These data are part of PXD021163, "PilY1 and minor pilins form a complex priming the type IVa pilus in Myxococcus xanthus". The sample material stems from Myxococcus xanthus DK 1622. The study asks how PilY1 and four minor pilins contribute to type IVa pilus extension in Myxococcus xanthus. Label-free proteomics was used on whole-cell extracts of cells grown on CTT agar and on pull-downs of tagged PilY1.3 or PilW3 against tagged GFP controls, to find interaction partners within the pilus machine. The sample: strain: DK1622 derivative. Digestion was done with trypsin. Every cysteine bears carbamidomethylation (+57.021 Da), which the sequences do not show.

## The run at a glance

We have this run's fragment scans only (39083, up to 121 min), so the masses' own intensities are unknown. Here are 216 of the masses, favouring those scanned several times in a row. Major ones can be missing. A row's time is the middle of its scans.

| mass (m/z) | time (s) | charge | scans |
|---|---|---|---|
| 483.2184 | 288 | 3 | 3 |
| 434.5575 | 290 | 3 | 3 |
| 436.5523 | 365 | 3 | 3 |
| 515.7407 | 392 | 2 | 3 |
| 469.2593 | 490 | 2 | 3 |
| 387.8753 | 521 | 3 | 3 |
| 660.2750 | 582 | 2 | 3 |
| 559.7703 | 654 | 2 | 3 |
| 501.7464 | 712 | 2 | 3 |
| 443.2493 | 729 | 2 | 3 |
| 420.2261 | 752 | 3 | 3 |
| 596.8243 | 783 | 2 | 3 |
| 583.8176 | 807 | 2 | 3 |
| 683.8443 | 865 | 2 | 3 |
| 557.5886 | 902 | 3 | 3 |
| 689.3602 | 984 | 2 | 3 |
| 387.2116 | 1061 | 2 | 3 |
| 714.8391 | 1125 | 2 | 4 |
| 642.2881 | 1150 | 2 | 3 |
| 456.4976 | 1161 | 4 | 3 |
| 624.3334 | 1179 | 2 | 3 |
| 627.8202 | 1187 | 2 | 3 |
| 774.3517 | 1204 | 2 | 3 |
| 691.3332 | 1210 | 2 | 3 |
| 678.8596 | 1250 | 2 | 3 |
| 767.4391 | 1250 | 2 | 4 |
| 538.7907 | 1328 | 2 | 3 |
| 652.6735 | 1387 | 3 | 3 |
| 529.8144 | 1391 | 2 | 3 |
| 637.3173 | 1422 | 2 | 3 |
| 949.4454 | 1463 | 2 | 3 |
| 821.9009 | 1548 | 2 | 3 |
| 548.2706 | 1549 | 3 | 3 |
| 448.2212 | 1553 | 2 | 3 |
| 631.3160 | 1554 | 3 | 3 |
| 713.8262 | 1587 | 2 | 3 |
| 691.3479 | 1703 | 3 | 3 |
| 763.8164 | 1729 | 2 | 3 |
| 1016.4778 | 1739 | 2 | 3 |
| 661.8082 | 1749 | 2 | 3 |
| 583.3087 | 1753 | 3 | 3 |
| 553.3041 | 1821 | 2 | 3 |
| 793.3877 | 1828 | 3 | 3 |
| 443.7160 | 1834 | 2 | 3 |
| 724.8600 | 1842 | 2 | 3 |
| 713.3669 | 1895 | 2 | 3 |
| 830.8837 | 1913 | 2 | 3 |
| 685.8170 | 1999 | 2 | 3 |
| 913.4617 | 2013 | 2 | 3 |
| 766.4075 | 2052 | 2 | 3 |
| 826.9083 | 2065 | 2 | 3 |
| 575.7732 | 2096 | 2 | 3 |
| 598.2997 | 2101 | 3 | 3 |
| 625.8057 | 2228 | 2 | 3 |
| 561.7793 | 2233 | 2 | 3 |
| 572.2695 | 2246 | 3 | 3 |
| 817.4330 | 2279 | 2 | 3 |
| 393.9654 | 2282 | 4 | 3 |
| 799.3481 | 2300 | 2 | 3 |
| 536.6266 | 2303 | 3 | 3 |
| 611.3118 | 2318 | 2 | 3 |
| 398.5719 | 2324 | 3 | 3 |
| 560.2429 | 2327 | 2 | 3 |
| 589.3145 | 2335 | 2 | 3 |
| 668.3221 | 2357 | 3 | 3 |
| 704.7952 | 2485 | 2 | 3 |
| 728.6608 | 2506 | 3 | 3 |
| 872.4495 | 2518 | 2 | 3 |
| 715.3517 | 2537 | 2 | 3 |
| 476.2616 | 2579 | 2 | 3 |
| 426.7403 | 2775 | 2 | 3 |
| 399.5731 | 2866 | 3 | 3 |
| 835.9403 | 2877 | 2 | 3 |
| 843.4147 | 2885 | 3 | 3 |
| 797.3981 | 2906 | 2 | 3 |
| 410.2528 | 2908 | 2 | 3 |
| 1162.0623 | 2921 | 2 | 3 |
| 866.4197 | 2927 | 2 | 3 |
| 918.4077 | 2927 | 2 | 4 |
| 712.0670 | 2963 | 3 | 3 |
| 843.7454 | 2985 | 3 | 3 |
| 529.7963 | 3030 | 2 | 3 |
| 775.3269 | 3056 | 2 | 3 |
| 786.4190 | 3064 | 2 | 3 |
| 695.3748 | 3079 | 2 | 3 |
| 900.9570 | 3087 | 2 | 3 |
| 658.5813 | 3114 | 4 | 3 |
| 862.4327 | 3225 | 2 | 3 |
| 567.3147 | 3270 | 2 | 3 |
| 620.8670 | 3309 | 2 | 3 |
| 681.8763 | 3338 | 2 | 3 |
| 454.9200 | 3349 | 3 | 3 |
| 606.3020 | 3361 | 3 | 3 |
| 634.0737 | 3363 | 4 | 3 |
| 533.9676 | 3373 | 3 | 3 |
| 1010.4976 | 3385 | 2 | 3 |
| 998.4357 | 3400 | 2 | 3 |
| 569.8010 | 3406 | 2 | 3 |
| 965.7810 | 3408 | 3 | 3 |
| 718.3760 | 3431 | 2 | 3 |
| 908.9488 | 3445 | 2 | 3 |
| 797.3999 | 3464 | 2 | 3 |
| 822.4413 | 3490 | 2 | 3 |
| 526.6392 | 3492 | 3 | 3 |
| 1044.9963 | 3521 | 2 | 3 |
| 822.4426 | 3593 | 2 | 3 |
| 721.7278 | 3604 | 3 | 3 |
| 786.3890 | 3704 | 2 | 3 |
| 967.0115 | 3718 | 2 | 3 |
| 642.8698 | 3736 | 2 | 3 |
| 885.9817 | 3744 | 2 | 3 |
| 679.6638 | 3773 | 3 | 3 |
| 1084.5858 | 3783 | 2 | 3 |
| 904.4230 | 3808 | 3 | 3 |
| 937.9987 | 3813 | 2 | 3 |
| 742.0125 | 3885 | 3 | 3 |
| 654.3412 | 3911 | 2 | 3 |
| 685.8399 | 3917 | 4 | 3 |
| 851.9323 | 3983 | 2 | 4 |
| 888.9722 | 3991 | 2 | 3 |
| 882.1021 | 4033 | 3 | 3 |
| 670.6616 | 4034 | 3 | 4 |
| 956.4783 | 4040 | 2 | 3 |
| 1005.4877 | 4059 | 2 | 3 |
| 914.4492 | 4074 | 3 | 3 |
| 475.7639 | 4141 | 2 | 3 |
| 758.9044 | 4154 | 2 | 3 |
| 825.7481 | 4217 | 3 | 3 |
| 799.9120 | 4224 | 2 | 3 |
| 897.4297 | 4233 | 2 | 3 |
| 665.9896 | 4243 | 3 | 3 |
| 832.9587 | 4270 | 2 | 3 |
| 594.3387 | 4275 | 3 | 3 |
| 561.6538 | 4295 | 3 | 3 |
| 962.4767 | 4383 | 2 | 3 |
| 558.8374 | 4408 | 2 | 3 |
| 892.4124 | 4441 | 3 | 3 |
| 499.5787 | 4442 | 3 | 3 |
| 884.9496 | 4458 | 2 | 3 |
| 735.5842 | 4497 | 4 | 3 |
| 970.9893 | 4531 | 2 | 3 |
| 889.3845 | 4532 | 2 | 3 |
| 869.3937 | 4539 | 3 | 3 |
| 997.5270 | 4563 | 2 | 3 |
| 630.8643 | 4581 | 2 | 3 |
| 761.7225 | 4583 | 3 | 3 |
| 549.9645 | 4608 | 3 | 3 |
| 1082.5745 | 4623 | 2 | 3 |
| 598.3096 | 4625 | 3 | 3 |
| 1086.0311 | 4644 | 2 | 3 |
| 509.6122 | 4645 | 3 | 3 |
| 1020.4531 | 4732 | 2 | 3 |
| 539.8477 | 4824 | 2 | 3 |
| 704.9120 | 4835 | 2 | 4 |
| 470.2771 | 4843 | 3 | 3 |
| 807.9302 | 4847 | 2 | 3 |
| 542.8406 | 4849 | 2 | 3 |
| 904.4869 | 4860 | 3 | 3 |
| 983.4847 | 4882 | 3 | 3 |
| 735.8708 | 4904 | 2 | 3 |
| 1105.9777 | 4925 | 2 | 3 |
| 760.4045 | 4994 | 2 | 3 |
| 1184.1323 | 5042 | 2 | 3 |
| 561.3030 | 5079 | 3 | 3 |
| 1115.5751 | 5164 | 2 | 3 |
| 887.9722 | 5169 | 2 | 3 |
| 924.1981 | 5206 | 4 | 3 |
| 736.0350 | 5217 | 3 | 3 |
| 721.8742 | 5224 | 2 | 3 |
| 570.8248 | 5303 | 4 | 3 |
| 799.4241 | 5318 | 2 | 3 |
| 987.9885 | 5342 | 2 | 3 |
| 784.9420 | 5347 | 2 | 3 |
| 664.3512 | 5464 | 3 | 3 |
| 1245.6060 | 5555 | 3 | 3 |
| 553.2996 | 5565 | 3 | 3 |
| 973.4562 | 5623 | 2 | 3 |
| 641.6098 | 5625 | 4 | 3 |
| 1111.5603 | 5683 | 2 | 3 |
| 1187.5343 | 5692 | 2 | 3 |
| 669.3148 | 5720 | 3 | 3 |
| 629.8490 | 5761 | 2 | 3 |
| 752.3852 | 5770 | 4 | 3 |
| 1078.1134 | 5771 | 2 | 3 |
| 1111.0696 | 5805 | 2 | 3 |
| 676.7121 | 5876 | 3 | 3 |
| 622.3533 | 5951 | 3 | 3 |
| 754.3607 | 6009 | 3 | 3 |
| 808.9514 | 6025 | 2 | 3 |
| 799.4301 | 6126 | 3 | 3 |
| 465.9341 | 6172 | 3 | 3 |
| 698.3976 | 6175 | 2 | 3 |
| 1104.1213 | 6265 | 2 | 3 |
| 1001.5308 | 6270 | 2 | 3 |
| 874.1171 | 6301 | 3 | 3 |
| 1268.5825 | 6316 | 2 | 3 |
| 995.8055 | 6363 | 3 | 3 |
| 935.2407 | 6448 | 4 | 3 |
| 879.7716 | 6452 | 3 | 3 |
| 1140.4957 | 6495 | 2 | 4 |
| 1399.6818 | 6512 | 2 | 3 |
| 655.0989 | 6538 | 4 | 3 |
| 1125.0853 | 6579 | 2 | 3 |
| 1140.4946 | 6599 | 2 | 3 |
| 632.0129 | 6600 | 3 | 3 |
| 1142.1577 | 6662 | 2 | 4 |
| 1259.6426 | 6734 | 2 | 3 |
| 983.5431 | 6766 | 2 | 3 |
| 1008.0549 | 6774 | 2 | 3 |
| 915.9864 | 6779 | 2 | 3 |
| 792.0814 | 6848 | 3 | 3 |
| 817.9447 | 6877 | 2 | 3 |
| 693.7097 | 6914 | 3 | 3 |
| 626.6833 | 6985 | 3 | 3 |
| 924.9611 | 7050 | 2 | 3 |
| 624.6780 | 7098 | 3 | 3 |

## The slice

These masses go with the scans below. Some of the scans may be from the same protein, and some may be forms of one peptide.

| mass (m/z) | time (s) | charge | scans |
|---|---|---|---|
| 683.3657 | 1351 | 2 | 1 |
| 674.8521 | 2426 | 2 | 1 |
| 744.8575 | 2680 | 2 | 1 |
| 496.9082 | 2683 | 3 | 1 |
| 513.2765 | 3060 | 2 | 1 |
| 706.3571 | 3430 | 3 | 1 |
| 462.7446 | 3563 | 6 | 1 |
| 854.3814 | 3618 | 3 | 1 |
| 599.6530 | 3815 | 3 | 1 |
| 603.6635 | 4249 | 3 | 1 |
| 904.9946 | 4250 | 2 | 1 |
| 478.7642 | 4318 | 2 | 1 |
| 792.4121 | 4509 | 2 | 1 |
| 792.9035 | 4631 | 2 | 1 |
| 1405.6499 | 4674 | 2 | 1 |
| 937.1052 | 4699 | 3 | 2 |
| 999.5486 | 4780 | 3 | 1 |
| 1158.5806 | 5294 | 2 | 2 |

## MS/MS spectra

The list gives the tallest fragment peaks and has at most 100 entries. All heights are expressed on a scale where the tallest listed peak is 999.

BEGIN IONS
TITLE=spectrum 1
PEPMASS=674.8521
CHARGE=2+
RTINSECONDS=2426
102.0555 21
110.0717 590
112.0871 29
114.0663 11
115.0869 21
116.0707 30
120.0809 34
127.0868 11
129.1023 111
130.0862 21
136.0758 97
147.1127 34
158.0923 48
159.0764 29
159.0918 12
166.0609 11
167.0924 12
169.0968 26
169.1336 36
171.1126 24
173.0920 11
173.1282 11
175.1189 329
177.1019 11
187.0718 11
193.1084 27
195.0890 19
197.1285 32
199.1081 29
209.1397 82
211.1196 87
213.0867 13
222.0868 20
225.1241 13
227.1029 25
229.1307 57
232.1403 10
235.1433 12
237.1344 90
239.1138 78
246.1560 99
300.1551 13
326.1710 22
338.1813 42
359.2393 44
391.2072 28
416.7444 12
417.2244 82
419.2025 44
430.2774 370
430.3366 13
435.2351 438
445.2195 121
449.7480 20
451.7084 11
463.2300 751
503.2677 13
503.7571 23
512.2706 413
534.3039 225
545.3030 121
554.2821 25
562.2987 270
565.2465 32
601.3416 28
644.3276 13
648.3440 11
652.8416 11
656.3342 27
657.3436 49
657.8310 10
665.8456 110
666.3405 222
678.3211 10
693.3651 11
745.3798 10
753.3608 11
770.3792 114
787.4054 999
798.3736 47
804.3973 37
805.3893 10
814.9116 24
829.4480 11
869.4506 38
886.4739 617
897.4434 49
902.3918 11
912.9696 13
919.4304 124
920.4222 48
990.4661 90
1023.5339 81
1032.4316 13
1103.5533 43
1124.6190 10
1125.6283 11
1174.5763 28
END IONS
Ranking: {"(pyro)-QLTHVNQDALAR": "almost certain"}
Ion assignments: 110.0717 = imm H, 112.0871 = imm R-NH3, 158.0923 = y1-NH3, 159.0764 = int DA-CO, 175.1189 = y1, 187.0718 = int DA, 197.1285 = a2, 209.1397 = int HV-CO, 211.1196 = int TH-CO, 225.1241 = b2, 229.1307 = y2-NH3, 237.1344 = int HV, 239.1138 = int TH, 246.1560 = y2, 300.1551 = int DAL, 326.1710 = b3, 338.1813 = int THV, 359.2393 = y3, 430.2774 = y4, 435.2351 = a4, 445.2195 = b4-H2O, 451.7084 = b8-NH3^2, 463.2300 = b4, 503.2677 = y9-H2O^2, 503.7571 = y9-NH3^2, 512.2706 = y9^2, 534.3039 = a5, 545.3030 = y5, 554.2821 = y10-NH3^2, 562.2987 = b5, 656.3342 = y6-NH3, 665.8456 = precursor-H2O^2, 666.3405 = precursor-NH3^2, 770.3792 = y7-NH3, 787.4054 = y7, 804.3973 = b7, 869.4506 = y8-NH3, 886.4739 = y8, 902.3918 = b8-NH3, 919.4304 = b8, 990.4661 = b9, 1023.5339 = y9, 1103.5533 = b10, 1174.5763 = b11

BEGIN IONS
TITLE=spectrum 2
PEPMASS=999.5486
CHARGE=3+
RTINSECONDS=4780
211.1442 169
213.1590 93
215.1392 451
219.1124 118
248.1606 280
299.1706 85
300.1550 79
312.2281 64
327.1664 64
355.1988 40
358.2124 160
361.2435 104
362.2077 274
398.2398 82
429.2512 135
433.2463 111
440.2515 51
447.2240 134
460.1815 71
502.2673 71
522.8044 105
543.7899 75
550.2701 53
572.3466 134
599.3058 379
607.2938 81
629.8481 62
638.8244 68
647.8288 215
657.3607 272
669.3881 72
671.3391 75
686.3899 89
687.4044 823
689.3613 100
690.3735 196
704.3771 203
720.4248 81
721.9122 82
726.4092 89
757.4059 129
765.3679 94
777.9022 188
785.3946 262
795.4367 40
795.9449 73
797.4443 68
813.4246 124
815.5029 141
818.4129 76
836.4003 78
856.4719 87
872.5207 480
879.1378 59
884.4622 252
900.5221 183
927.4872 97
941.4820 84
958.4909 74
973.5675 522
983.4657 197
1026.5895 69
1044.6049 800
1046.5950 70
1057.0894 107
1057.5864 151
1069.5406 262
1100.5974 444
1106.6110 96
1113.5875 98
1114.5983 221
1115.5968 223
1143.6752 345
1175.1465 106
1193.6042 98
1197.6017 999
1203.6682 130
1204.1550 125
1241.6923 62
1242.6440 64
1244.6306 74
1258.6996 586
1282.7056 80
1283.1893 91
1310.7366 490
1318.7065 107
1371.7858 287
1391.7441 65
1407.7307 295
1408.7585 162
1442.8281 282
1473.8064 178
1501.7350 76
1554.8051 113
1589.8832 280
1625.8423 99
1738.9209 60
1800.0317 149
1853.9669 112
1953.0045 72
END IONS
Ranking: {"TLFASAGHVGQQPIFALDVATGKPTQLTK": "almost certain"}
Ion assignments: 211.1442 = int PI, 215.1392 = b2, 219.1124 = int FA, 248.1606 = y2, 300.1550 = int ALD, 327.1664 = int PTQ, 358.2124 = int PIF, 361.2435 = y3, 362.2077 = b3, 429.2512 = int PIFA, 433.2463 = b4, 440.2515 = int PTQL, 447.2240 = int FALD, 502.2673 = b5-H2O, 522.8044 = y10^2, 572.3466 = y11^2, 599.3058 = b12^2, 629.8481 = y12^2, 638.8244 = b13-H2O^2, 647.8288 = b13^2, 657.3607 = int PIFALD, 669.3881 = y6-H2O, 686.3899 = y13^2, 687.4044 = y6, 704.3771 = b14^2, 721.9122 = y14^2, 777.9022 = b15^2, 785.3946 = b8, 795.4367 = y15^2, 795.9449 = y15^2 13C, 813.4246 = b16^2, 815.5029 = y7, 856.4719 = a9, 872.5207 = y8, 884.4622 = b9, 900.5221 = y17^2, 927.4872 = b18^2, 941.4820 = b10, 973.5675 = y9, 1026.5895 = y10-H2O, 1044.6049 = y10, 1057.0894 = y20^2, 1057.5864 = y20^2 13C, 1069.5406 = b11, 1106.6110 = y21^2, 1143.6752 = y11, 1175.1465 = y22^2, 1197.6017 = b12, 1203.6682 = y23^2, 1204.1550 = b24^2, 1241.6923 = y12-NH3, 1258.6996 = y12, 1282.7056 = y25^2, 1318.7065 = b26^2, 1371.7858 = y13, 1391.7441 = y27^2, 1407.7307 = b14, 1442.8281 = y14, 1554.8051 = b15, 1589.8832 = y15, 1625.8423 = b16, 1738.9209 = b17, 1800.0317 = y17, 1853.9669 = b18, 1953.0045 = b19

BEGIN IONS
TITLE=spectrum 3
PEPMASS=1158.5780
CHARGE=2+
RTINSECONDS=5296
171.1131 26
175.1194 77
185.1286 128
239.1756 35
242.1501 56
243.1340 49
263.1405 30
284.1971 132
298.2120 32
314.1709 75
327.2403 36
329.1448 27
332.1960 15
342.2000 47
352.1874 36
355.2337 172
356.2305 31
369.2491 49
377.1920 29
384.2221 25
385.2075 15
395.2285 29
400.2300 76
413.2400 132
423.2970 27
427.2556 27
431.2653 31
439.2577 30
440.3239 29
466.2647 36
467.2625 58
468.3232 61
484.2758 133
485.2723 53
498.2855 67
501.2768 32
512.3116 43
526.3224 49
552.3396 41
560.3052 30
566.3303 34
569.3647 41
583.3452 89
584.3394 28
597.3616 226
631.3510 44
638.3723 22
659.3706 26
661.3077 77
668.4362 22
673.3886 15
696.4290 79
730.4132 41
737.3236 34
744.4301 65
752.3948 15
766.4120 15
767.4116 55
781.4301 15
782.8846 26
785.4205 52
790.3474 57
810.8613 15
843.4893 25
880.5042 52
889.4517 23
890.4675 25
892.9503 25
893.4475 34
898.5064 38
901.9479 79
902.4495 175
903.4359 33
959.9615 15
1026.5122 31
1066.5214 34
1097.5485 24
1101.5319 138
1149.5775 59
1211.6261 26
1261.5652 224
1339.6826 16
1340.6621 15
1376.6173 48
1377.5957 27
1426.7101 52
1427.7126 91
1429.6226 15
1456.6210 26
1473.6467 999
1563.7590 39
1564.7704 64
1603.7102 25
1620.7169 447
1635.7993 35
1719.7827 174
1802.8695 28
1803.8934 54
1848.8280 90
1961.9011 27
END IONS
Ranking: {"LAVALEVFPDCPTLECTPQR": "almost certain"}
Ion assignments: 171.1131 = int AV, 175.1194 = y1, 185.1286 = b2, 242.1501 = int AVA, 243.1340 = int LE, 284.1971 = b3, 314.1709 = int ALE, 327.2403 = a4, 342.2000 = int LEV, 355.2337 = b4, 400.2300 = y3, 413.2400 = int VALE, 440.3239 = a5, 468.3232 = b5, 501.2768 = y4, 569.3647 = a6, 597.3616 = b6, 661.3077 = y5, 668.4362 = a7, 696.4290 = b7, 737.3236 = y12^2, 790.3474 = y6, 810.8613 = y13^2, 843.4893 = b8, 903.4359 = y7, 1066.5214 = y18^2, 1101.5319 = y9, 1149.5775 = precursor-H2O^2, 1261.5652 = y10, 1456.6210 = y12-NH3, 1473.6467 = y12, 1620.7169 = y13, 1719.7827 = y14, 1848.8280 = y15, 1961.9011 = y16

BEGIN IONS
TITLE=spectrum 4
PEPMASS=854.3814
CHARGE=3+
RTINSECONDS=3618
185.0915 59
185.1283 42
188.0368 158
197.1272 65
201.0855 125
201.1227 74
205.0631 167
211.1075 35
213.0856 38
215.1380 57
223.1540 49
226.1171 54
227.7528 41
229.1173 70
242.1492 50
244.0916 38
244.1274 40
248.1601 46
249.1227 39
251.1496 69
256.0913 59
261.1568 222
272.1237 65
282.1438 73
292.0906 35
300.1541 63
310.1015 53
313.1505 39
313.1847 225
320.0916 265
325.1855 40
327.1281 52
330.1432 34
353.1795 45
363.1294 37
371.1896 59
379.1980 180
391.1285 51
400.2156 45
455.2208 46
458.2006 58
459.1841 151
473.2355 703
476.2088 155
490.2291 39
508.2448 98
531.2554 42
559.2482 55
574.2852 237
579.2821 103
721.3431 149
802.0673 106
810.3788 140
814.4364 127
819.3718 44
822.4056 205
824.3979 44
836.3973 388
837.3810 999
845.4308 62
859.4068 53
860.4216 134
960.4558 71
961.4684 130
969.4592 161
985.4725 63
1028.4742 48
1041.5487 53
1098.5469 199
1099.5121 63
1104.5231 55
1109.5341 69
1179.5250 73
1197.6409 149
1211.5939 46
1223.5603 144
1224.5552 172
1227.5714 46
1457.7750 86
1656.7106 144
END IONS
Ranking: {"GM(ox)DADSPSKPFGGAEEFTFTPDNK": "highly likely"}
Ion assignments: 205.0631 = b2, 244.1274 = y2-NH3, 256.0913 = b3-CH4SO, 261.1568 = y2, 272.1237 = int SPS, 292.0906 = a3, 313.1847 = int PSK, 320.0916 = b3, 327.1281 = b4-CH4SO, 391.1285 = b4, 455.2208 = y4-H2O, 473.2355 = y4, 559.2482 = int PFGGAE, 574.2852 = y5, 721.3431 = y6, 822.4056 = y7, 969.4592 = y8, 1028.4742 = y19^2, 1227.5714 = y10

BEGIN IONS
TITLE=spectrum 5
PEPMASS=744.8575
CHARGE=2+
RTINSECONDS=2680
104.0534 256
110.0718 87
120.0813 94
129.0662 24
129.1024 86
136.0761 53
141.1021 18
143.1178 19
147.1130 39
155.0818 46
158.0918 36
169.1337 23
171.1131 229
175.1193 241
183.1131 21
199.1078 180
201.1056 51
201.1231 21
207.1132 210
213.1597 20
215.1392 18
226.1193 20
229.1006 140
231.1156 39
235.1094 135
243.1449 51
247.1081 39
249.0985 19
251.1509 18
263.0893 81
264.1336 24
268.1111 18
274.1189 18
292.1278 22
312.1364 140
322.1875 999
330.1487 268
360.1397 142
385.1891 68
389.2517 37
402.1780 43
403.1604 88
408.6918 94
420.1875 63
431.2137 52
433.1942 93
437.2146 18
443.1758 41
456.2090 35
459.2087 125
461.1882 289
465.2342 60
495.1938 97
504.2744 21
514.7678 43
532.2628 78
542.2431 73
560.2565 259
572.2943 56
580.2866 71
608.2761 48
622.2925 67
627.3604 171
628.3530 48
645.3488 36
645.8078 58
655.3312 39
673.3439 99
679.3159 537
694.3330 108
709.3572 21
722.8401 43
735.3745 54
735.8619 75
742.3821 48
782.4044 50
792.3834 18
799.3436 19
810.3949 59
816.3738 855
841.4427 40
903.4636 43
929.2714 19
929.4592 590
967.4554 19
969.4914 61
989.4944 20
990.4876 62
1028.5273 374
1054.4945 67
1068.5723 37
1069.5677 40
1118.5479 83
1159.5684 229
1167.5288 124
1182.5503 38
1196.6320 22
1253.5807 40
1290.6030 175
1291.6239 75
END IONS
Ranking: {"TPMMVIHGGQDFR": "almost certain"}
Ion assignments: 104.0534 = imm M, 110.0718 = imm H, 120.0813 = imm F, 158.0918 = y1-NH3, 171.1131 = a2, 175.1193 = y1, 199.1078 = b2, 201.1056 = int PM-CO, 213.1597 = int VI, 229.1006 = int PM, 231.1156 = int MV, 251.1509 = int IH, 263.0893 = int MM, 312.1364 = b3-H2O, 322.1875 = y2, 330.1487 = b3, 360.1397 = int PMM, 408.6918 = y7^2, 420.1875 = y3-NH3, 433.1942 = a4, 437.2146 = y3, 443.1758 = b4-H2O, 459.2087 = int PMMV, 461.1882 = b4, 465.2342 = y8^2, 514.7678 = y9^2, 532.2628 = a5, 542.2431 = b5-H2O, 560.2565 = b5, 572.2943 = int PMMVI, 580.2866 = y10^2, 622.2925 = y5, 645.3488 = a6, 645.8078 = y11^2, 655.3312 = b6-H2O, 673.3439 = b6, 679.3159 = y6, 694.3330 = y12^2, 709.3572 = int PMMVIH, 782.4044 = a7, 792.3834 = b7-H2O, 799.3436 = y7-NH3, 810.3949 = b7, 816.3738 = y7, 929.4592 = y8, 1028.5273 = y9, 1159.5684 = y10, 1167.5288 = b11, 1290.6030 = y11

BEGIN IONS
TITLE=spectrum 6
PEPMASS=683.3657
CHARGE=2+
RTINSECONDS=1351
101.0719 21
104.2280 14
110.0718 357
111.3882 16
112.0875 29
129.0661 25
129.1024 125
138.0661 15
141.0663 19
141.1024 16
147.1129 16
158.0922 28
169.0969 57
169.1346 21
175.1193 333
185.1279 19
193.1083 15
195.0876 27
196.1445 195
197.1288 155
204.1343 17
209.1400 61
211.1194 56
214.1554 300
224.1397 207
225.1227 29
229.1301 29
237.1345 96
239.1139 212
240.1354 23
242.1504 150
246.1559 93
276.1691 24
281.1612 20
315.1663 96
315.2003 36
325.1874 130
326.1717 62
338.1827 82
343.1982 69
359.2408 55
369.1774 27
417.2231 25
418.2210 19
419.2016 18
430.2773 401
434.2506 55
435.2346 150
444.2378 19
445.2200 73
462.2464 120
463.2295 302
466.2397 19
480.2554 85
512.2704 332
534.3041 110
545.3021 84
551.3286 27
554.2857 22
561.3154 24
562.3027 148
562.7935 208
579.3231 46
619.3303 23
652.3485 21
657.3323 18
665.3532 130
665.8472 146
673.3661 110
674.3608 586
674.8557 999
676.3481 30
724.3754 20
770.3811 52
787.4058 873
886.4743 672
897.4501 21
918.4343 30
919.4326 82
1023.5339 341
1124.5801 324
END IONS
Compared with scan 1, this peptide measures about 17.03 Da heavier. Shared peaks include scan 1's y2, y3, y4, y5, y7, y8, y9 and y9^2. Shifted by that mass: that scan's b2 to 242.1504, b3 to 343.1982, b4 to 480.2554, b5 to 579.3231.
Ranking: {"QLTHVNQDALAR": "almost certain"}
Ion assignments: 101.0719 = a1, 110.0718 = imm H, 112.0875 = imm R-NH3, 158.0922 = y1-NH3, 175.1193 = y1, 185.1279 = int AL, 209.1400 = int HV-CO, 211.1194 = int TH-CO, 214.1554 = a2, 224.1397 = b2-H2O, 225.1227 = b2-NH3, 229.1301 = y2-NH3, 237.1345 = int HV, 239.1139 = int TH, 242.1504 = b2, 246.1559 = y2, 315.2003 = a3, 325.1874 = b3-H2O, 326.1717 = b3-NH3, 338.1827 = b6-H2O^2, 343.1982 = b3, 359.2408 = y3, 430.2773 = y4, 462.2464 = b4-H2O, 463.2295 = b4-NH3, 480.2554 = b4, 512.2704 = y9^2, 545.3021 = y5, 551.3286 = a5, 554.2857 = y10-NH3^2, 561.3154 = b5-H2O, 562.3027 = b5-NH3, 562.7935 = y10^2, 579.3231 = b5, 619.3303 = y11^2, 673.3661 = y6, 674.3608 = precursor-H2O^2, 674.8557 = precursor-NH3^2, 676.3481 = b6-NH3, 770.3811 = y7-NH3, 787.4058 = y7, 886.4743 = y8, 918.4343 = b8-H2O, 919.4326 = b8-NH3, 1023.5339 = y9, 1124.5801 = y10

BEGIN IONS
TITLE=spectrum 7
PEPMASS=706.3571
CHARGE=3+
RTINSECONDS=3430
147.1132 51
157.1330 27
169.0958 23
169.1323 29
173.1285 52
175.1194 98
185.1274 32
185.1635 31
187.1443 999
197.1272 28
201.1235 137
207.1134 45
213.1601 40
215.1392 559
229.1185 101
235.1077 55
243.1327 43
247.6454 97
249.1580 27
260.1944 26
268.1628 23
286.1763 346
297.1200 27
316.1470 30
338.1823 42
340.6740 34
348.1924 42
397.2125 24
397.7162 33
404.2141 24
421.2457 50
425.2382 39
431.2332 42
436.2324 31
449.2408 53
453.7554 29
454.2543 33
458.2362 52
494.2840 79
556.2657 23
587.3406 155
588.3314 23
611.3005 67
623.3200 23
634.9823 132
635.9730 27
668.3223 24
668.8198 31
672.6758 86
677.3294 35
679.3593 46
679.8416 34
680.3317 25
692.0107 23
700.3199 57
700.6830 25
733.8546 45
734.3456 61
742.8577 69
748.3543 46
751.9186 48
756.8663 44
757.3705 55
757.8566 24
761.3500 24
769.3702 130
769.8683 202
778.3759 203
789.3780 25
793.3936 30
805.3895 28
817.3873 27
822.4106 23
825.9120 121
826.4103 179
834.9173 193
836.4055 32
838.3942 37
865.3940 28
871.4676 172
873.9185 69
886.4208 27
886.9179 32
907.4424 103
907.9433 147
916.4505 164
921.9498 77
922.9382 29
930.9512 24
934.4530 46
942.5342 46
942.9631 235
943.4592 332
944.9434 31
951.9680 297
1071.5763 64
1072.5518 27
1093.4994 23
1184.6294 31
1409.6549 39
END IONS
Ranking: {"TLAYLAMSRPGFEADRYR": "almost certain"}
Ion assignments: 157.1330 = int LA-CO, 175.1194 = y1, 185.1274 = int LA, 187.1443 = a2, 197.1272 = b2-H2O, 207.1134 = int AY-CO, 215.1392 = b2, 235.1077 = int AY, 247.6454 = y3^2, 268.1628 = b3-H2O, 286.1763 = b3, 338.1823 = y2, 340.6740 = y5^2, 348.1924 = int LAY, 421.2457 = a4, 431.2332 = b4-H2O, 449.2408 = b4, 494.2840 = y3, 611.3005 = y15^3, 634.9823 = y16^3, 668.8198 = y11-NH3^2, 672.6758 = y17^3, 700.6830 = precursor-NH3^3, 733.8546 = y12-H2O^2, 734.3456 = y12-NH3^2, 742.8577 = y12^2, 769.3702 = y13-H2O^2, 769.8683 = y13-NH3^2, 778.3759 = y13^2, 825.9120 = y14-H2O^2, 826.4103 = y14-NH3^2, 834.9173 = y14^2, 907.4424 = y15-H2O^2, 907.9433 = y15-NH3^2, 916.4505 = y15^2, 942.9631 = y16-H2O^2, 943.4592 = y16-NH3^2, 951.9680 = y16^2, 1093.4994 = y9-NH3

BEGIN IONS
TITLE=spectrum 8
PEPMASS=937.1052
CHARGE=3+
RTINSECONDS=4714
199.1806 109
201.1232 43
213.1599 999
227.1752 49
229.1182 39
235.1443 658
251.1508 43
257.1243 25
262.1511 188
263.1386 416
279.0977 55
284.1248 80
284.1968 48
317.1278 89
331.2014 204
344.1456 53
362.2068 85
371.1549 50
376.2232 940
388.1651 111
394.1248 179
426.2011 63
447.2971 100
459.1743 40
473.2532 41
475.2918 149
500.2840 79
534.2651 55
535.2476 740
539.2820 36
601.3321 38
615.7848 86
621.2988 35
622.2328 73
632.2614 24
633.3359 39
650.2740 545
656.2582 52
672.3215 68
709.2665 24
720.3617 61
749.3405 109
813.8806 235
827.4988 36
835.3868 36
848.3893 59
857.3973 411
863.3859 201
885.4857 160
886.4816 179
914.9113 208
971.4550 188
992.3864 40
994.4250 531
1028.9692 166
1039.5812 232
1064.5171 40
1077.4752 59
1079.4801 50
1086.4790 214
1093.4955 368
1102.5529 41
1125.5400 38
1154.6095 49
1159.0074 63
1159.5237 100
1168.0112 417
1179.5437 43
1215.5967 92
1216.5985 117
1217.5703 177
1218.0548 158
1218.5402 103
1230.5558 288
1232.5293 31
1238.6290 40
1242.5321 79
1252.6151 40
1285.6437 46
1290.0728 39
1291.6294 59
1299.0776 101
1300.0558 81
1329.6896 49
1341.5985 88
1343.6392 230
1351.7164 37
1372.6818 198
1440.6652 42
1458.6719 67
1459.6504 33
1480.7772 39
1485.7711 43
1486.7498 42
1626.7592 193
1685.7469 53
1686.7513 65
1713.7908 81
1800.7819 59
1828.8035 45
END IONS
Ranking: {"IVYVYDDLDSPADLHVMNVDGSESR": "about even", "LVYVYDDLDSPADLHVMNVDGSESR": "about even"}
Ion assignments under the best match: 201.1232 = int DL-CO, 213.1599 = b2, 229.1182 = int DL, 235.1443 = int VY-CO, 251.1508 = int LH, 262.1511 = y2, 263.1386 = int VY, 279.0977 = int YD, 284.1248 = int PAD, 317.1278 = y6-NH3^2, 344.1456 = int DDL, 362.2068 = int VYV, 371.1549 = int DSPA, 376.2232 = b3, 394.1248 = int YDD, 426.2011 = int YVY, 447.2971 = a4, 459.1743 = int DDLD, 475.2918 = b4, 534.2651 = int PADLH, 535.2476 = y5, 615.7848 = y11^2, 632.2614 = y6-H2O, 633.3359 = int PADLHV, 650.2740 = y6, 672.3215 = y12^2, 749.3405 = y7, 813.8806 = y15^2, 848.3893 = y16-H2O^2, 857.3973 = y16^2, 863.3859 = y8, 914.9113 = y17^2, 971.4550 = y18^2, 994.4250 = y9, 1028.9692 = y19^2, 1077.4752 = y20-H2O^2, 1086.4790 = y20^2, 1093.4955 = y10, 1159.0074 = y21-H2O^2, 1168.0112 = y21^2, 1230.5558 = y11, 1290.0728 = y23-H2O^2, 1299.0776 = y23^2, 1343.6392 = y12, 1440.6652 = y13-H2O, 1458.6719 = y13, 1626.7592 = y15, 1713.7908 = y16, 1828.8035 = y17

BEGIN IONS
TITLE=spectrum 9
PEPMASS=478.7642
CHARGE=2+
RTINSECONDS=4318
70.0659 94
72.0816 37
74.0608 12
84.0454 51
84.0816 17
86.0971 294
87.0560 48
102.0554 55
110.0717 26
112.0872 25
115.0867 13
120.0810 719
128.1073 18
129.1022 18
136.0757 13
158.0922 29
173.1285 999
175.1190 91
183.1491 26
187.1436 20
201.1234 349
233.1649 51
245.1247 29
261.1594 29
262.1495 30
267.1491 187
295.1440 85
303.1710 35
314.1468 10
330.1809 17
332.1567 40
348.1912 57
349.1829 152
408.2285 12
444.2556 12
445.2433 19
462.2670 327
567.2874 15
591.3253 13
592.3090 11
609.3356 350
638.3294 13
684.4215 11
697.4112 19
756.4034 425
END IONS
Ranking: {"SLFFLSSR": "almost certain"}
Ion assignments: 86.0971 = imm L/I, 112.0872 = imm R-NH3, 120.0810 = imm F, 158.0922 = y1-NH3, 173.1285 = a2, 175.1190 = y1, 201.1234 = b2, 233.1649 = int LF-CO, 245.1247 = y2-NH3, 261.1594 = int LF, 262.1495 = y2, 267.1491 = int FF-CO, 295.1440 = int FF, 330.1809 = b3-H2O, 332.1567 = y3-NH3, 348.1912 = b3, 349.1829 = y3, 408.2285 = int LFF, 444.2556 = y4-H2O, 445.2433 = y4-NH3, 462.2670 = y4, 591.3253 = y5-H2O, 592.3090 = y5-NH3, 609.3356 = y5, 756.4034 = y6

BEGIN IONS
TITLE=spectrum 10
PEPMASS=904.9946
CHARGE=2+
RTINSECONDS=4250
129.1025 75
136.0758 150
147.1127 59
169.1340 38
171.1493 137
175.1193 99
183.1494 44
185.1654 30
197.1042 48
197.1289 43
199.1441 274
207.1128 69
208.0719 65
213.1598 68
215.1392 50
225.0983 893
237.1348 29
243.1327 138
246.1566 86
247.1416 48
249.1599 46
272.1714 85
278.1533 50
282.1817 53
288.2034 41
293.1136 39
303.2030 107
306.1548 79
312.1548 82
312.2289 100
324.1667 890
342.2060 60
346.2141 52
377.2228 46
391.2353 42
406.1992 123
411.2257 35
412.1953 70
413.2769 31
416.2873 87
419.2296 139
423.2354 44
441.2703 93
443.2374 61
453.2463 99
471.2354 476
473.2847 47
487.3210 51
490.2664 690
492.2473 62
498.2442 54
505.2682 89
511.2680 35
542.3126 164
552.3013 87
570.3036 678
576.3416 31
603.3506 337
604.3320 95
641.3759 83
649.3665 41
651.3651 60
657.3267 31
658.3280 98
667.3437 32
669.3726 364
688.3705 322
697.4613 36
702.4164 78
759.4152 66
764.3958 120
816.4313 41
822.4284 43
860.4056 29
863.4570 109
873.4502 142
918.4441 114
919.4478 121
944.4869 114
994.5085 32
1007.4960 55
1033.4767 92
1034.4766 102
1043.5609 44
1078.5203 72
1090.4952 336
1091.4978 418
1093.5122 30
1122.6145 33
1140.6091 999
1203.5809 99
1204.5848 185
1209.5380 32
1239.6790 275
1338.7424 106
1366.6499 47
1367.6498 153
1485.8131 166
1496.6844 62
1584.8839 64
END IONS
Ranking: {"SHVFVVPVAGGAPVDVMK": "almost certain"}
Ion assignments: 129.1025 = y1-H2O, 147.1127 = y1, 169.1340 = int VP-CO, 197.1042 = a2, 197.1289 = int VP, 225.0983 = b2, 237.1348 = int HV, 278.1533 = y2, 306.1548 = b3-H2O, 312.1548 = int PVD, 324.1667 = b3, 346.2141 = int VFV, 377.2228 = y3, 411.2257 = int PVDV, 443.2374 = a4, 453.2463 = int PVAGGA, 471.2354 = b4, 492.2473 = y4, 542.3126 = a5, 570.3036 = b5, 641.3759 = a6, 651.3651 = b6-H2O, 669.3726 = b6, 688.3705 = y6, 816.4313 = y8, 873.4502 = y9, 944.4869 = y10, 1043.5609 = y11, 1140.6091 = y12, 1239.6790 = y13, 1338.7424 = y14, 1485.8131 = y15, 1584.8839 = y16
Looks chimeric with: VVLEYIGDGQEMANLR, charge 2, m/z 903.96; its peaks: 175.1193 = y1, 199.1441 = b2, 288.2034 = y2, 312.2289 = b3, 441.2703 = b4, 473.2847 = y4, 604.3320 = b5, 918.4441 = y8, 1033.4767 = y9, 1090.4952 = y10, 1203.5809 = y11, 1366.6499 = y12

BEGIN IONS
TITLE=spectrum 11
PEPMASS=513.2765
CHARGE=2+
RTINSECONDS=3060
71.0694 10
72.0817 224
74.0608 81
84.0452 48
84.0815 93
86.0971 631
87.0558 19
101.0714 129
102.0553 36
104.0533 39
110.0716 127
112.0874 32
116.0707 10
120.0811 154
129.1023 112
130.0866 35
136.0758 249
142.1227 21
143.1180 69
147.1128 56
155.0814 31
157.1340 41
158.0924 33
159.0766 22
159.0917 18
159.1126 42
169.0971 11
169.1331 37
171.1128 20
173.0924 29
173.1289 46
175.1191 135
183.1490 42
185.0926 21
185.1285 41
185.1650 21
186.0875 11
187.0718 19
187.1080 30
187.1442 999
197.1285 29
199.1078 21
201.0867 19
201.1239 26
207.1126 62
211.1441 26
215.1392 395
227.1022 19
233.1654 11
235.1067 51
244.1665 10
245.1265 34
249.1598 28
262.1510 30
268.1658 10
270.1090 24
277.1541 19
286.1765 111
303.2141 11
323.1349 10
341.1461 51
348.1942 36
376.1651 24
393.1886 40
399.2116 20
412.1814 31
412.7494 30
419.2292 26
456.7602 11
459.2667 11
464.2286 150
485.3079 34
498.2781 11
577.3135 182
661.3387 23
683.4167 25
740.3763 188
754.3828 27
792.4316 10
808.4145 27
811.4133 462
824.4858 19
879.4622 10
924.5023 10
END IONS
Against scan 7, this peptide measures about 1091.51 Da lighter. Shared peaks include scan 7's b2, b3 and y1.
Ranking: {"TLAYLAMSR": "almost certain"}
Ion assignments: 74.0608 = a1, 86.0971 = imm L/I, 104.0533 = imm M, 112.0874 = imm R-NH3, 136.0758 = imm Y, 157.1340 = int LA-CO, 158.0924 = y1-NH3, 175.1191 = y1, 185.1285 = int LA, 187.1442 = a2, 197.1285 = b2-H2O, 207.1126 = int AY-CO, 215.1392 = b2, 235.1067 = int AY, 245.1265 = y2-NH3, 249.1598 = int YL-CO, 262.1510 = y2, 268.1658 = b3-H2O, 277.1541 = int YL, 286.1765 = b3, 348.1942 = int LAY, 376.1651 = y3-NH3, 393.1886 = y3, 419.2292 = int AYLA, 464.2286 = y4, 577.3135 = y5, 740.3763 = y6, 811.4133 = y7, 924.5023 = y8

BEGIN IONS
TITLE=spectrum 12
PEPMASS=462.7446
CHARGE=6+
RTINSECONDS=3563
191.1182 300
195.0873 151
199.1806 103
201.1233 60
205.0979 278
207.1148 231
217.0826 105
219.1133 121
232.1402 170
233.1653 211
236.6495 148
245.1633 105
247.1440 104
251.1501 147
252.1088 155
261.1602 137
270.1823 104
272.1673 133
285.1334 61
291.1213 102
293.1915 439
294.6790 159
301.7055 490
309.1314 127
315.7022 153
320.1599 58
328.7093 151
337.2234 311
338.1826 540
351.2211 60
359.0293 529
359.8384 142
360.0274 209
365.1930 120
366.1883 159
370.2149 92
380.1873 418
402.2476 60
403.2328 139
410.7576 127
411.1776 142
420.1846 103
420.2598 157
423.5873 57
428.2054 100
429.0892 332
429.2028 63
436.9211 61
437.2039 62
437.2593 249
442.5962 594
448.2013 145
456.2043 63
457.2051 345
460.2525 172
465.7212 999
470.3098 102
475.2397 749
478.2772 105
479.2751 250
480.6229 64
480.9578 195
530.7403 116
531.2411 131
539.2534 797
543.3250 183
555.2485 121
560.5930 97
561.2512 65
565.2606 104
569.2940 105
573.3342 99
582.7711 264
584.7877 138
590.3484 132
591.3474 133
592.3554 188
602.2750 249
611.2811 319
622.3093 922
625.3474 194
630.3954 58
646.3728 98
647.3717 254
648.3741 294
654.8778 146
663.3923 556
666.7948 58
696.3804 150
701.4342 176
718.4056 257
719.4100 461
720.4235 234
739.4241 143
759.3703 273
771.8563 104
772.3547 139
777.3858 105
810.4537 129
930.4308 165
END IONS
Ranking: {"KKYPLAFLIHGGPQGSFGNHFHYR": "about even", "KKYPLAFIIHGGPQGSFGNHFHYR": "about even"}
Ion assignments under the best match: 191.1182 = int AF-CO, 195.0873 = int HG, 205.0979 = int FG, 219.1133 = int AF, 233.1653 = int FL-CO, 251.1501 = int IH, 252.1088 = int NH, 261.1602 = int FL, 285.1334 = int HF, 309.1314 = int GNH, 315.7022 = b5^2, 338.1826 = y2, 351.2211 = b6^2, 359.8384 = y8^3, 365.1930 = int IHGG, 380.1873 = y5^2, 402.2476 = b3-H2O, 403.2328 = b3-NH3, 420.1846 = int QGSF, 420.2598 = b3, 423.5873 = b11^3, 442.5962 = b12^3, 448.2013 = int FHY, 457.2051 = y7-NH3^2, 465.7212 = y7^2, 475.2397 = y3, 530.7403 = y8-NH3^2, 531.2411 = y8-NH3^2 13C, 539.2534 = y8^2, 582.7711 = y9^2, 602.2750 = y10-H2O^2, 611.2811 = y10^2, 622.3093 = y4, 630.3954 = b5, 654.8778 = b12-NH3^2, 663.3923 = b12^2, 666.7948 = y11-NH3^2, 701.4342 = b6, 759.3703 = y5, 771.8563 = y14-H2O^2, 772.3547 = y14-H2O^2 13C, 930.4308 = y7

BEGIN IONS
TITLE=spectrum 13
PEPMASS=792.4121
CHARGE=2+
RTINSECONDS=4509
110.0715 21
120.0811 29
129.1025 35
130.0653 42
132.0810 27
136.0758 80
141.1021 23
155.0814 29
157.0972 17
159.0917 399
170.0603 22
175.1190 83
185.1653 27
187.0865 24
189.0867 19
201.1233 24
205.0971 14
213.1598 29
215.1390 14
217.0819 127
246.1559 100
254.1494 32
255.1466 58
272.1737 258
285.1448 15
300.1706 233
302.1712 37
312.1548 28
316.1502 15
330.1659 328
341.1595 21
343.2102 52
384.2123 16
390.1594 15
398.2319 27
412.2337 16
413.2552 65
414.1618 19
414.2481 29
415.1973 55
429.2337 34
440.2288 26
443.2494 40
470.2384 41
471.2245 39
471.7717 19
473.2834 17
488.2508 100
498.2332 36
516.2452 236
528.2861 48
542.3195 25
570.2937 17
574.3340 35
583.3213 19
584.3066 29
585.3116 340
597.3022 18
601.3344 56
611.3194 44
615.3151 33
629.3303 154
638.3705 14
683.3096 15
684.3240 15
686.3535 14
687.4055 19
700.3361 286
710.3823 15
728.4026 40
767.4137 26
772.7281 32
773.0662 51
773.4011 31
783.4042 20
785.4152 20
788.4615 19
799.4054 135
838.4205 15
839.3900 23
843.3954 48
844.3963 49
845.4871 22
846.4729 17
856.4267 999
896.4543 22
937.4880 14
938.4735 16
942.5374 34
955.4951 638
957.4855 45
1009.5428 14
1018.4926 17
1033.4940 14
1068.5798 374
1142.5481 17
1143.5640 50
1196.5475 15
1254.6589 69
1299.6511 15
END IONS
Ranking: {"TDLWLVGVDGNAAPR": "almost certain"}
Ion assignments: 129.1025 = int VG-CO, 157.0972 = int VG, 159.0917 = imm W, 175.1190 = y1, 185.1653 = int LV-CO, 189.0867 = a2, 213.1598 = int LV, 217.0819 = b2, 255.1466 = y2-NH3, 272.1737 = y2, 300.1706 = int LW, 302.1712 = a3, 312.1548 = b3-H2O, 330.1659 = b3, 343.2102 = y3, 413.2552 = int LWL, 414.2481 = y4, 415.1973 = int DLW, 488.2508 = a4, 498.2332 = b4-H2O, 516.2452 = b4, 528.2861 = y5, 585.3116 = y6, 601.3344 = a5, 611.3194 = b5-H2O, 629.3303 = b5, 683.3096 = y7-NH3, 700.3361 = y7, 710.3823 = b6-H2O, 728.4026 = b6, 767.4137 = b7-H2O, 783.4042 = precursor-H2O^2, 785.4152 = b7, 799.4054 = y8, 838.4205 = y9-H2O, 856.4267 = y9, 937.4880 = y10-H2O, 938.4735 = y10-NH3, 955.4951 = y10, 1068.5798 = y11, 1254.6589 = y12

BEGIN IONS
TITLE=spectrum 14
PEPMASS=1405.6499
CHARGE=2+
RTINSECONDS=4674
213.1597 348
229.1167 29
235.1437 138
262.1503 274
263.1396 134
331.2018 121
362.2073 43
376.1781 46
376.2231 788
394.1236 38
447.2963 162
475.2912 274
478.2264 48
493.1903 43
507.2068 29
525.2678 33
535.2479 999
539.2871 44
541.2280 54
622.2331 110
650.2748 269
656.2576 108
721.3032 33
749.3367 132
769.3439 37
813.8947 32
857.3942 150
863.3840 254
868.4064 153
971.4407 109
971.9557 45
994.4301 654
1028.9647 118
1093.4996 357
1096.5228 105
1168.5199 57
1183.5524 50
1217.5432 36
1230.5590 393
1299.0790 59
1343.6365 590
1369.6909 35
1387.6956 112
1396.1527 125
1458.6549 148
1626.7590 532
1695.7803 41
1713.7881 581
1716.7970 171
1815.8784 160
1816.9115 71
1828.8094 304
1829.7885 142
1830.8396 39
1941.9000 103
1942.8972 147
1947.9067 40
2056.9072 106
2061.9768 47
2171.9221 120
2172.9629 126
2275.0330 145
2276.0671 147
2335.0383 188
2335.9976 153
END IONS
Ranking: {"IVYVYDDLDSPADLHVMNVDGSESR selected as M+1": "about even", "LVYVYDDLDSPADLHVMNVDGSESR selected as M+1": "about even"}
Ion assignments under the best match: 213.1597 = b2, 229.1167 = int DL, 235.1437 = int VY-CO, 262.1503 = y2, 263.1396 = int VY, 362.2073 = int VYV, 376.2231 = b3, 394.1236 = int YDD, 447.2963 = a4, 475.2912 = b4, 478.2264 = y4, 493.1903 = int VYDD, 507.2068 = int YDDL, 525.2678 = int VYVY, 535.2479 = y5, 541.2280 = int YVYD, 650.2748 = y6, 749.3367 = y7, 857.3942 = y16^2, 863.3840 = y8, 868.4064 = b7, 971.4407 = y18^2, 994.4301 = y9, 1028.9647 = y19^2, 1093.4996 = y10, 1096.5228 = b9, 1183.5524 = b10, 1217.5432 = y22^2, 1230.5590 = y11, 1299.0790 = y23^2, 1343.6365 = y12, 1396.1527 = precursor-H2O^2, 1458.6549 = y13, 1626.7590 = y15, 1695.7803 = y16-H2O, 1713.7881 = y16, 1716.7970 = b15, 1815.8784 = b16, 1828.8094 = y17, 1941.9000 = y18, 1942.8972 = y18 13C, 2056.9072 = y19, 2171.9221 = y20, 2275.0330 = b20, 2335.0383 = y21

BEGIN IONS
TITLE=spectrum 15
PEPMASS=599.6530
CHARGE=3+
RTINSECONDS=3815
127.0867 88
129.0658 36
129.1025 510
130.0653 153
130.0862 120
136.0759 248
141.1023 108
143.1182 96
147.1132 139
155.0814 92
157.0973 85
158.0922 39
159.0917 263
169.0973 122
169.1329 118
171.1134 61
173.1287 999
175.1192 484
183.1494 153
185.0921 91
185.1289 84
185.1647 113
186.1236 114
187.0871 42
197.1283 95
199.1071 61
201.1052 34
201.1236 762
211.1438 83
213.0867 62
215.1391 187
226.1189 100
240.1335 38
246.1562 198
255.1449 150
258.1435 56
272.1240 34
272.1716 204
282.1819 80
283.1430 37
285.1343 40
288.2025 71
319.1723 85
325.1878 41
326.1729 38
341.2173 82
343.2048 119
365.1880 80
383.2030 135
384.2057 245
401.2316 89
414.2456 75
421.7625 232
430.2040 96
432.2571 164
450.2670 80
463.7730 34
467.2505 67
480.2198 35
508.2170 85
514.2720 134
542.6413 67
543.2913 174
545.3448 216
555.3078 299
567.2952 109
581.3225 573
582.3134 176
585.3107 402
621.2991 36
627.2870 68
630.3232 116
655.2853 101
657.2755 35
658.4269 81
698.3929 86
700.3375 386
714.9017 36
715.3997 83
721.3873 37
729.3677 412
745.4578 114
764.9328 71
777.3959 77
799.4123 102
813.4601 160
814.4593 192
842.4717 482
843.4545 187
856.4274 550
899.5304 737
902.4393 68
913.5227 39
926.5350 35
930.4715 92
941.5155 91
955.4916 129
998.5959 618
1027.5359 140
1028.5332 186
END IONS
Relative to scan 13, the neutral mass is about 213.13 Da heavier. Shared peaks include scan 13's y2, y3, y4, y6, y7, y8, y9 and y10. Shifted by that mass: scan 13's b2 to 430.2040 (b4 here), b3 to 543.2913 (b5 here), b4 to 729.3677 (b6 here), b6 to 941.5155 (b8 here).
Ranking: {"GRTDLWLVGVDGNAAPR": "almost certain"}
Ion assignments: 158.0922 = b3^2, 159.0917 = imm W, 175.1192 = y1, 240.1335 = int AAP, 255.1449 = y2-NH3, 272.1240 = int GVD, 272.1716 = y2, 343.2048 = y3, 365.1880 = b6^2, 414.2456 = y4, 430.2040 = b4, 543.2913 = b5, 585.3107 = y6, 700.3375 = y7, 729.3677 = b6, 799.4123 = y8, 856.4274 = y9, 913.5227 = a8, 941.5155 = b8, 955.4916 = y10

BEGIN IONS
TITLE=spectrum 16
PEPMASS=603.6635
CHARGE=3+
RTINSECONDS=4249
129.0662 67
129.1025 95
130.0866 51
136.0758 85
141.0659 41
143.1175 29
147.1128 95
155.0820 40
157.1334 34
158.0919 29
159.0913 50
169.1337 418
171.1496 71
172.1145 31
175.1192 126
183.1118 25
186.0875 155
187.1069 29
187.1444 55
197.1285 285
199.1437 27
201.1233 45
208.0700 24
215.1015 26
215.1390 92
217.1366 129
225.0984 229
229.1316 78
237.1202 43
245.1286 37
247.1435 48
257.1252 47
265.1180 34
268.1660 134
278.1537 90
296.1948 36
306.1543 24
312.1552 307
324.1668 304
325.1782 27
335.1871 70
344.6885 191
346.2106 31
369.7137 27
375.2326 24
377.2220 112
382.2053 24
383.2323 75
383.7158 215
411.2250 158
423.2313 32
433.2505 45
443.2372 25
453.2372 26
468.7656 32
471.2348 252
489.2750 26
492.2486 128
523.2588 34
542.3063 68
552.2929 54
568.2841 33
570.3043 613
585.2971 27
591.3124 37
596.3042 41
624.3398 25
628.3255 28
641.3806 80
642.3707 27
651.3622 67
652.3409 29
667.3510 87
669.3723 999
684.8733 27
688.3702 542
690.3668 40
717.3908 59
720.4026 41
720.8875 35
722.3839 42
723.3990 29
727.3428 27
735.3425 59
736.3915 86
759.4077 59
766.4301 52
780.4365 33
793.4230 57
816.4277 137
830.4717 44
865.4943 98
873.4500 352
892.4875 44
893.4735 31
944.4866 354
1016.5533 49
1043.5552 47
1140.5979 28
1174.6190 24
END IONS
The same neutral mass as scan 10, at another charge and at about the same time. Shared peaks include scan 10's y3, y4, y6, y8, y9, y10, y11 and y12.
Ranking: {"SHVFVVPVAGGAPVDVMK": "almost certain"}
Ion assignments: 129.0662 = int AG, 129.1025 = y1-H2O, 130.0866 = y1-NH3, 147.1128 = y1, 169.1337 = int VP-CO, 171.1496 = int VV-CO, 186.0875 = int AGG, 187.1069 = int VD-CO, 197.1285 = int VP, 199.1437 = int VV, 215.1015 = int VD, 225.0984 = b2, 247.1435 = int VF, 257.1252 = int AGGA, 268.1660 = int PVA, 278.1537 = y2, 296.1948 = int VVP, 306.1543 = b3-H2O, 312.1552 = int PVD, 324.1668 = b3, 335.1871 = b6^2, 344.6885 = y6^2, 346.2106 = int VFV, 377.2220 = y3, 382.2053 = int PVAGG, 383.7158 = b7^2, 411.2250 = int PVDV, 433.2505 = b8^2, 443.2372 = a4, 468.7656 = b9^2, 471.2348 = b4, 492.2486 = y4, 542.3063 = a5, 552.2929 = b5-H2O, 570.3043 = b5, 591.3124 = y5, 641.3806 = a6, 651.3622 = b6-H2O, 669.3723 = b6, 688.3702 = y6, 759.4077 = y7, 766.4301 = b7, 816.4277 = y8, 865.4943 = b8, 873.4500 = y9, 944.4866 = y10, 1043.5552 = y11, 1140.5979 = y12
Looks chimeric with: MLTYESAWLLDEGKR, charge 3, m/z 604.64; its peaks: 175.1192 = y1, 489.2750 = y4, 717.3908 = y6, 830.4717 = y7, 1016.5533 = y8, 1174.6190 = y10

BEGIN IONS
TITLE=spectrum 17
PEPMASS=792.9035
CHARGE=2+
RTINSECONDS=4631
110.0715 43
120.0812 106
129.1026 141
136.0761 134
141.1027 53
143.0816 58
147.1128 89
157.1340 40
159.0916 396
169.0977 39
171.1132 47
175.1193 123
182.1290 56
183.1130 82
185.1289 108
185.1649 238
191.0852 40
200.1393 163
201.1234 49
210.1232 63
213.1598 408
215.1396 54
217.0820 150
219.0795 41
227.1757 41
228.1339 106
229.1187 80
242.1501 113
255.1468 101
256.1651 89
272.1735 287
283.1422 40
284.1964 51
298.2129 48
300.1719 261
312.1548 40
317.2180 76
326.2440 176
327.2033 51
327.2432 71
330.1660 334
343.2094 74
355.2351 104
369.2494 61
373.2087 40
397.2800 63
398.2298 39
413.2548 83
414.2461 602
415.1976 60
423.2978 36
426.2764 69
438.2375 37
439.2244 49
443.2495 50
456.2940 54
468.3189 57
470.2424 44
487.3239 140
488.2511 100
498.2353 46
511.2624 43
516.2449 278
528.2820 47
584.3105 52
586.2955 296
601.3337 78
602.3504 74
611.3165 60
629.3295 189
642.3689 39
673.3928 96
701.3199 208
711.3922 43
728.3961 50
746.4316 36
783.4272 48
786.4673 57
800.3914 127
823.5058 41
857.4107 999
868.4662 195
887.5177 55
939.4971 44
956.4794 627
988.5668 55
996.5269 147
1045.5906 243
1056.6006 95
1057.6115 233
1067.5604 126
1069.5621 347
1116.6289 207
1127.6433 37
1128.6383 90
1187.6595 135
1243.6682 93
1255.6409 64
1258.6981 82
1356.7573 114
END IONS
Against scan 13, the neutral mass is about 0.98 Da heavier. Shared peaks include that scan's b3, b4, b5, b6, y1, y2, y3 and y4. Moved by the same mass: that scan's y6 to 586.2955, y7 to 701.3199, y8 to 800.3914, y9 to 857.4107, y10 to 956.4794.
Ranking: {"TDLWLVGVDGN(deam)AAPR": "highly likely"}
Ion assignments: 141.1027 = int AP-CO, 143.0816 = int AA, 159.0916 = imm W, 169.0977 = int AP, 175.1193 = y1, 185.1649 = int LV-CO, 201.1234 = int DL-CO, 213.1598 = int LV, 217.0820 = b2, 229.1187 = int DL, 255.1468 = y2-NH3, 256.1651 = int VGV, 272.1735 = y2, 300.1719 = int LW, 312.1548 = b3-H2O, 330.1660 = b3, 343.2094 = y3, 369.2494 = int LVGV, 413.2548 = int LWL, 414.2461 = y4, 415.1976 = int DLW, 488.2511 = a4, 498.2353 = b4-H2O, 516.2449 = b4, 528.2820 = int DLWL, 586.2955 = y6, 601.3337 = a5, 611.3165 = b5-H2O, 629.3295 = b5, 701.3199 = y7, 728.3961 = b6, 800.3914 = y8, 857.4107 = y9, 956.4794 = y10, 1069.5621 = y11, 1255.6409 = y12

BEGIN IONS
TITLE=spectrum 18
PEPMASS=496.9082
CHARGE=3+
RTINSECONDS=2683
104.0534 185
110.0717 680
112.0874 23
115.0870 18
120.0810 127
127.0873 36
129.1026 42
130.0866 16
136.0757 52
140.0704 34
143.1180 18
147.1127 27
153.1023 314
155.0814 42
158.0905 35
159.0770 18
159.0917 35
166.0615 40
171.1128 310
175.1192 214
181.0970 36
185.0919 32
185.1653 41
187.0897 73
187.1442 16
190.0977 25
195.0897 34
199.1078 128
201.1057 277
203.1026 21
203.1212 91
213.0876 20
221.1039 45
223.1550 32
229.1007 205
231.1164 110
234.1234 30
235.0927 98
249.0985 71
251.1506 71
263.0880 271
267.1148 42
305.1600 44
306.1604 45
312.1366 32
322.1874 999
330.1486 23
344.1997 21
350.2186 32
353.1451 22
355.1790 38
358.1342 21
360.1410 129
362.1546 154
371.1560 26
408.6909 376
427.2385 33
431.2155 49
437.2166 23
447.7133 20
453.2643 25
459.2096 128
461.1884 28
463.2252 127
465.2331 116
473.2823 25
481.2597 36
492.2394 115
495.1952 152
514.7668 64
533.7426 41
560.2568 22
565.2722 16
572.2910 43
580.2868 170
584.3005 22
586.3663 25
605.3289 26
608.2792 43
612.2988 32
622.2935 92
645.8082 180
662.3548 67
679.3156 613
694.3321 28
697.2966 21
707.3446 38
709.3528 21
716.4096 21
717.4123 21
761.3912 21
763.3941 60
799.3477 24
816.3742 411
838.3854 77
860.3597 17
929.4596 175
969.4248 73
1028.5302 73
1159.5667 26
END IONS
The same neutral mass as scan 5, at another charge and at about the same time. The peaks in common include scan 5's y8, y8^2, y9, y9^2, y10, y10^2, y11^2 and y12^2.
Ranking: {"TPMMVIHGGQDFR": "almost certain"}
Ion assignments: 104.0534 = imm M, 110.0717 = imm H, 112.0874 = imm R-NH3, 120.0810 = imm F, 158.0905 = y1-NH3, 171.1128 = a2, 175.1192 = y1, 181.0970 = b2-H2O, 195.0897 = int HG, 199.1078 = b2, 201.1057 = int PM-CO, 203.1212 = int MV-CO, 223.1550 = int IH-CO, 229.1007 = int PM, 231.1164 = int MV, 235.0927 = int MM-CO, 251.1506 = int IH, 263.0880 = int MM, 305.1600 = y2-NH3, 312.1366 = b3-H2O, 322.1874 = y2, 330.1486 = b3, 344.1997 = int MVI, 350.2186 = int VIH, 358.1342 = int GGQD, 360.1410 = int PMM, 362.1546 = int MMV, 408.6909 = y7^2, 437.2166 = y3, 459.2096 = int PMMV, 461.1884 = b4, 463.2252 = y12^3, 465.2331 = y8^2, 481.2597 = int MVIH, 514.7668 = y9^2, 560.2568 = b5, 565.2722 = y4, 572.2910 = int PMMVI, 580.2868 = y10^2, 622.2935 = y5, 645.8082 = y11^2, 679.3156 = y6, 694.3321 = y12^2, 709.3528 = int PMMVIH, 799.3477 = y7-NH3, 816.3742 = y7, 929.4596 = y8, 1028.5302 = y9, 1159.5667 = y10

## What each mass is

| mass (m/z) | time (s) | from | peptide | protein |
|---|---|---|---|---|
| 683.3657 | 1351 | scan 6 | QLTHVNQDALAR | Peptidase, S9C (Acylaminoacyl-peptidase) subfamily (Q1CY03) |
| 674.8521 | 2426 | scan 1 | (pyro)-QLTHVNQDALAR | Peptidase, S9C (Acylaminoacyl-peptidase) subfamily (Q1CY03) |
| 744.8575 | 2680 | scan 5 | TPMMVIHGGQDFR | Peptidase, S9C (Acylaminoacyl-peptidase) subfamily (Q1CY03) |
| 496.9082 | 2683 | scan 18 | TPMMVIHGGQDFR | Peptidase, S9C (Acylaminoacyl-peptidase) subfamily (Q1CY03) |
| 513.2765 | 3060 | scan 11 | TLAYLAMSR | Peptidase, S9C (Acylaminoacyl-peptidase) subfamily (Q1CY03) |
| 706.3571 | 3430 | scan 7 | TLAYLAMSRPGFEADRYR | Peptidase, S9C (Acylaminoacyl-peptidase) subfamily (Q1CY03) |
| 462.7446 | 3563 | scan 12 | KKYPLAFLIHGGPQGSFGNHFHYR (I or L uncertain) | Peptidase, S9C (Acylaminoacyl-peptidase) subfamily (Q1CY03) |
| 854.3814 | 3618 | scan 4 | GM(ox)DADSPSKPFGGAEEFTFTPDNK | Peptidase, S9C (Acylaminoacyl-peptidase) subfamily (Q1CY03) |
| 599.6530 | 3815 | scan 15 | GRTDLWLVGVDGNAAPR | Peptidase, S9C (Acylaminoacyl-peptidase) subfamily (Q1CY03) |
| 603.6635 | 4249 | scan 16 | SHVFVVPVAGGAPVDVMK | Peptidase, S9C (Acylaminoacyl-peptidase) subfamily (Q1CY03) |
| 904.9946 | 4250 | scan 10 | SHVFVVPVAGGAPVDVMK | Peptidase, S9C (Acylaminoacyl-peptidase) subfamily (Q1CY03) |
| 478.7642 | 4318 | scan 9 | SLFFLSSR | Peptidase, S9C (Acylaminoacyl-peptidase) subfamily (Q1CY03) |
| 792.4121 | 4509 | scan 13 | TDLWLVGVDGNAAPR | Peptidase, S9C (Acylaminoacyl-peptidase) subfamily (Q1CY03) |
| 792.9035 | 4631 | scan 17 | TDLWLVGVDGN(deam)AAPR | Peptidase, S9C (Acylaminoacyl-peptidase) subfamily (Q1CY03) |
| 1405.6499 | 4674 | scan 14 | IVYVYDDLDSPADLHVMNVDGSESR selected as M+1 (I or L uncertain) | Peptidase, S9C (Acylaminoacyl-peptidase) subfamily (Q1CY03) |
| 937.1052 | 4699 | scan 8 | IVYVYDDLDSPADLHVMNVDGSESR (I or L uncertain) | Peptidase, S9C (Acylaminoacyl-peptidase) subfamily (Q1CY03) |
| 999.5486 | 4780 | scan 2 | TLFASAGHVGQQPIFALDVATGKPTQLTK | Peptidase, S9C (Acylaminoacyl-peptidase) subfamily (Q1CY03) |
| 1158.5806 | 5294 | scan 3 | LAVALEVFPDCPTLECTPQR | Peptidase, S9C (Acylaminoacyl-peptidase) subfamily (Q1CY03) |

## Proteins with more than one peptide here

- Scans 1, 2, 3, 4, 5, 6, 7, 8, 9, 10, 11, 12, 13, 14, 15, 16, 17 and 18: 13 peptides of Peptidase, S9C (Acylaminoacyl-peptidase) subfamily (MXAN_6601, Q1CY03). These scans cover residues 112-128, 148-155, 193-212, 243-284, 338-355, 388-416, 431-467, 500-523 and 663-675 of its 730 residues.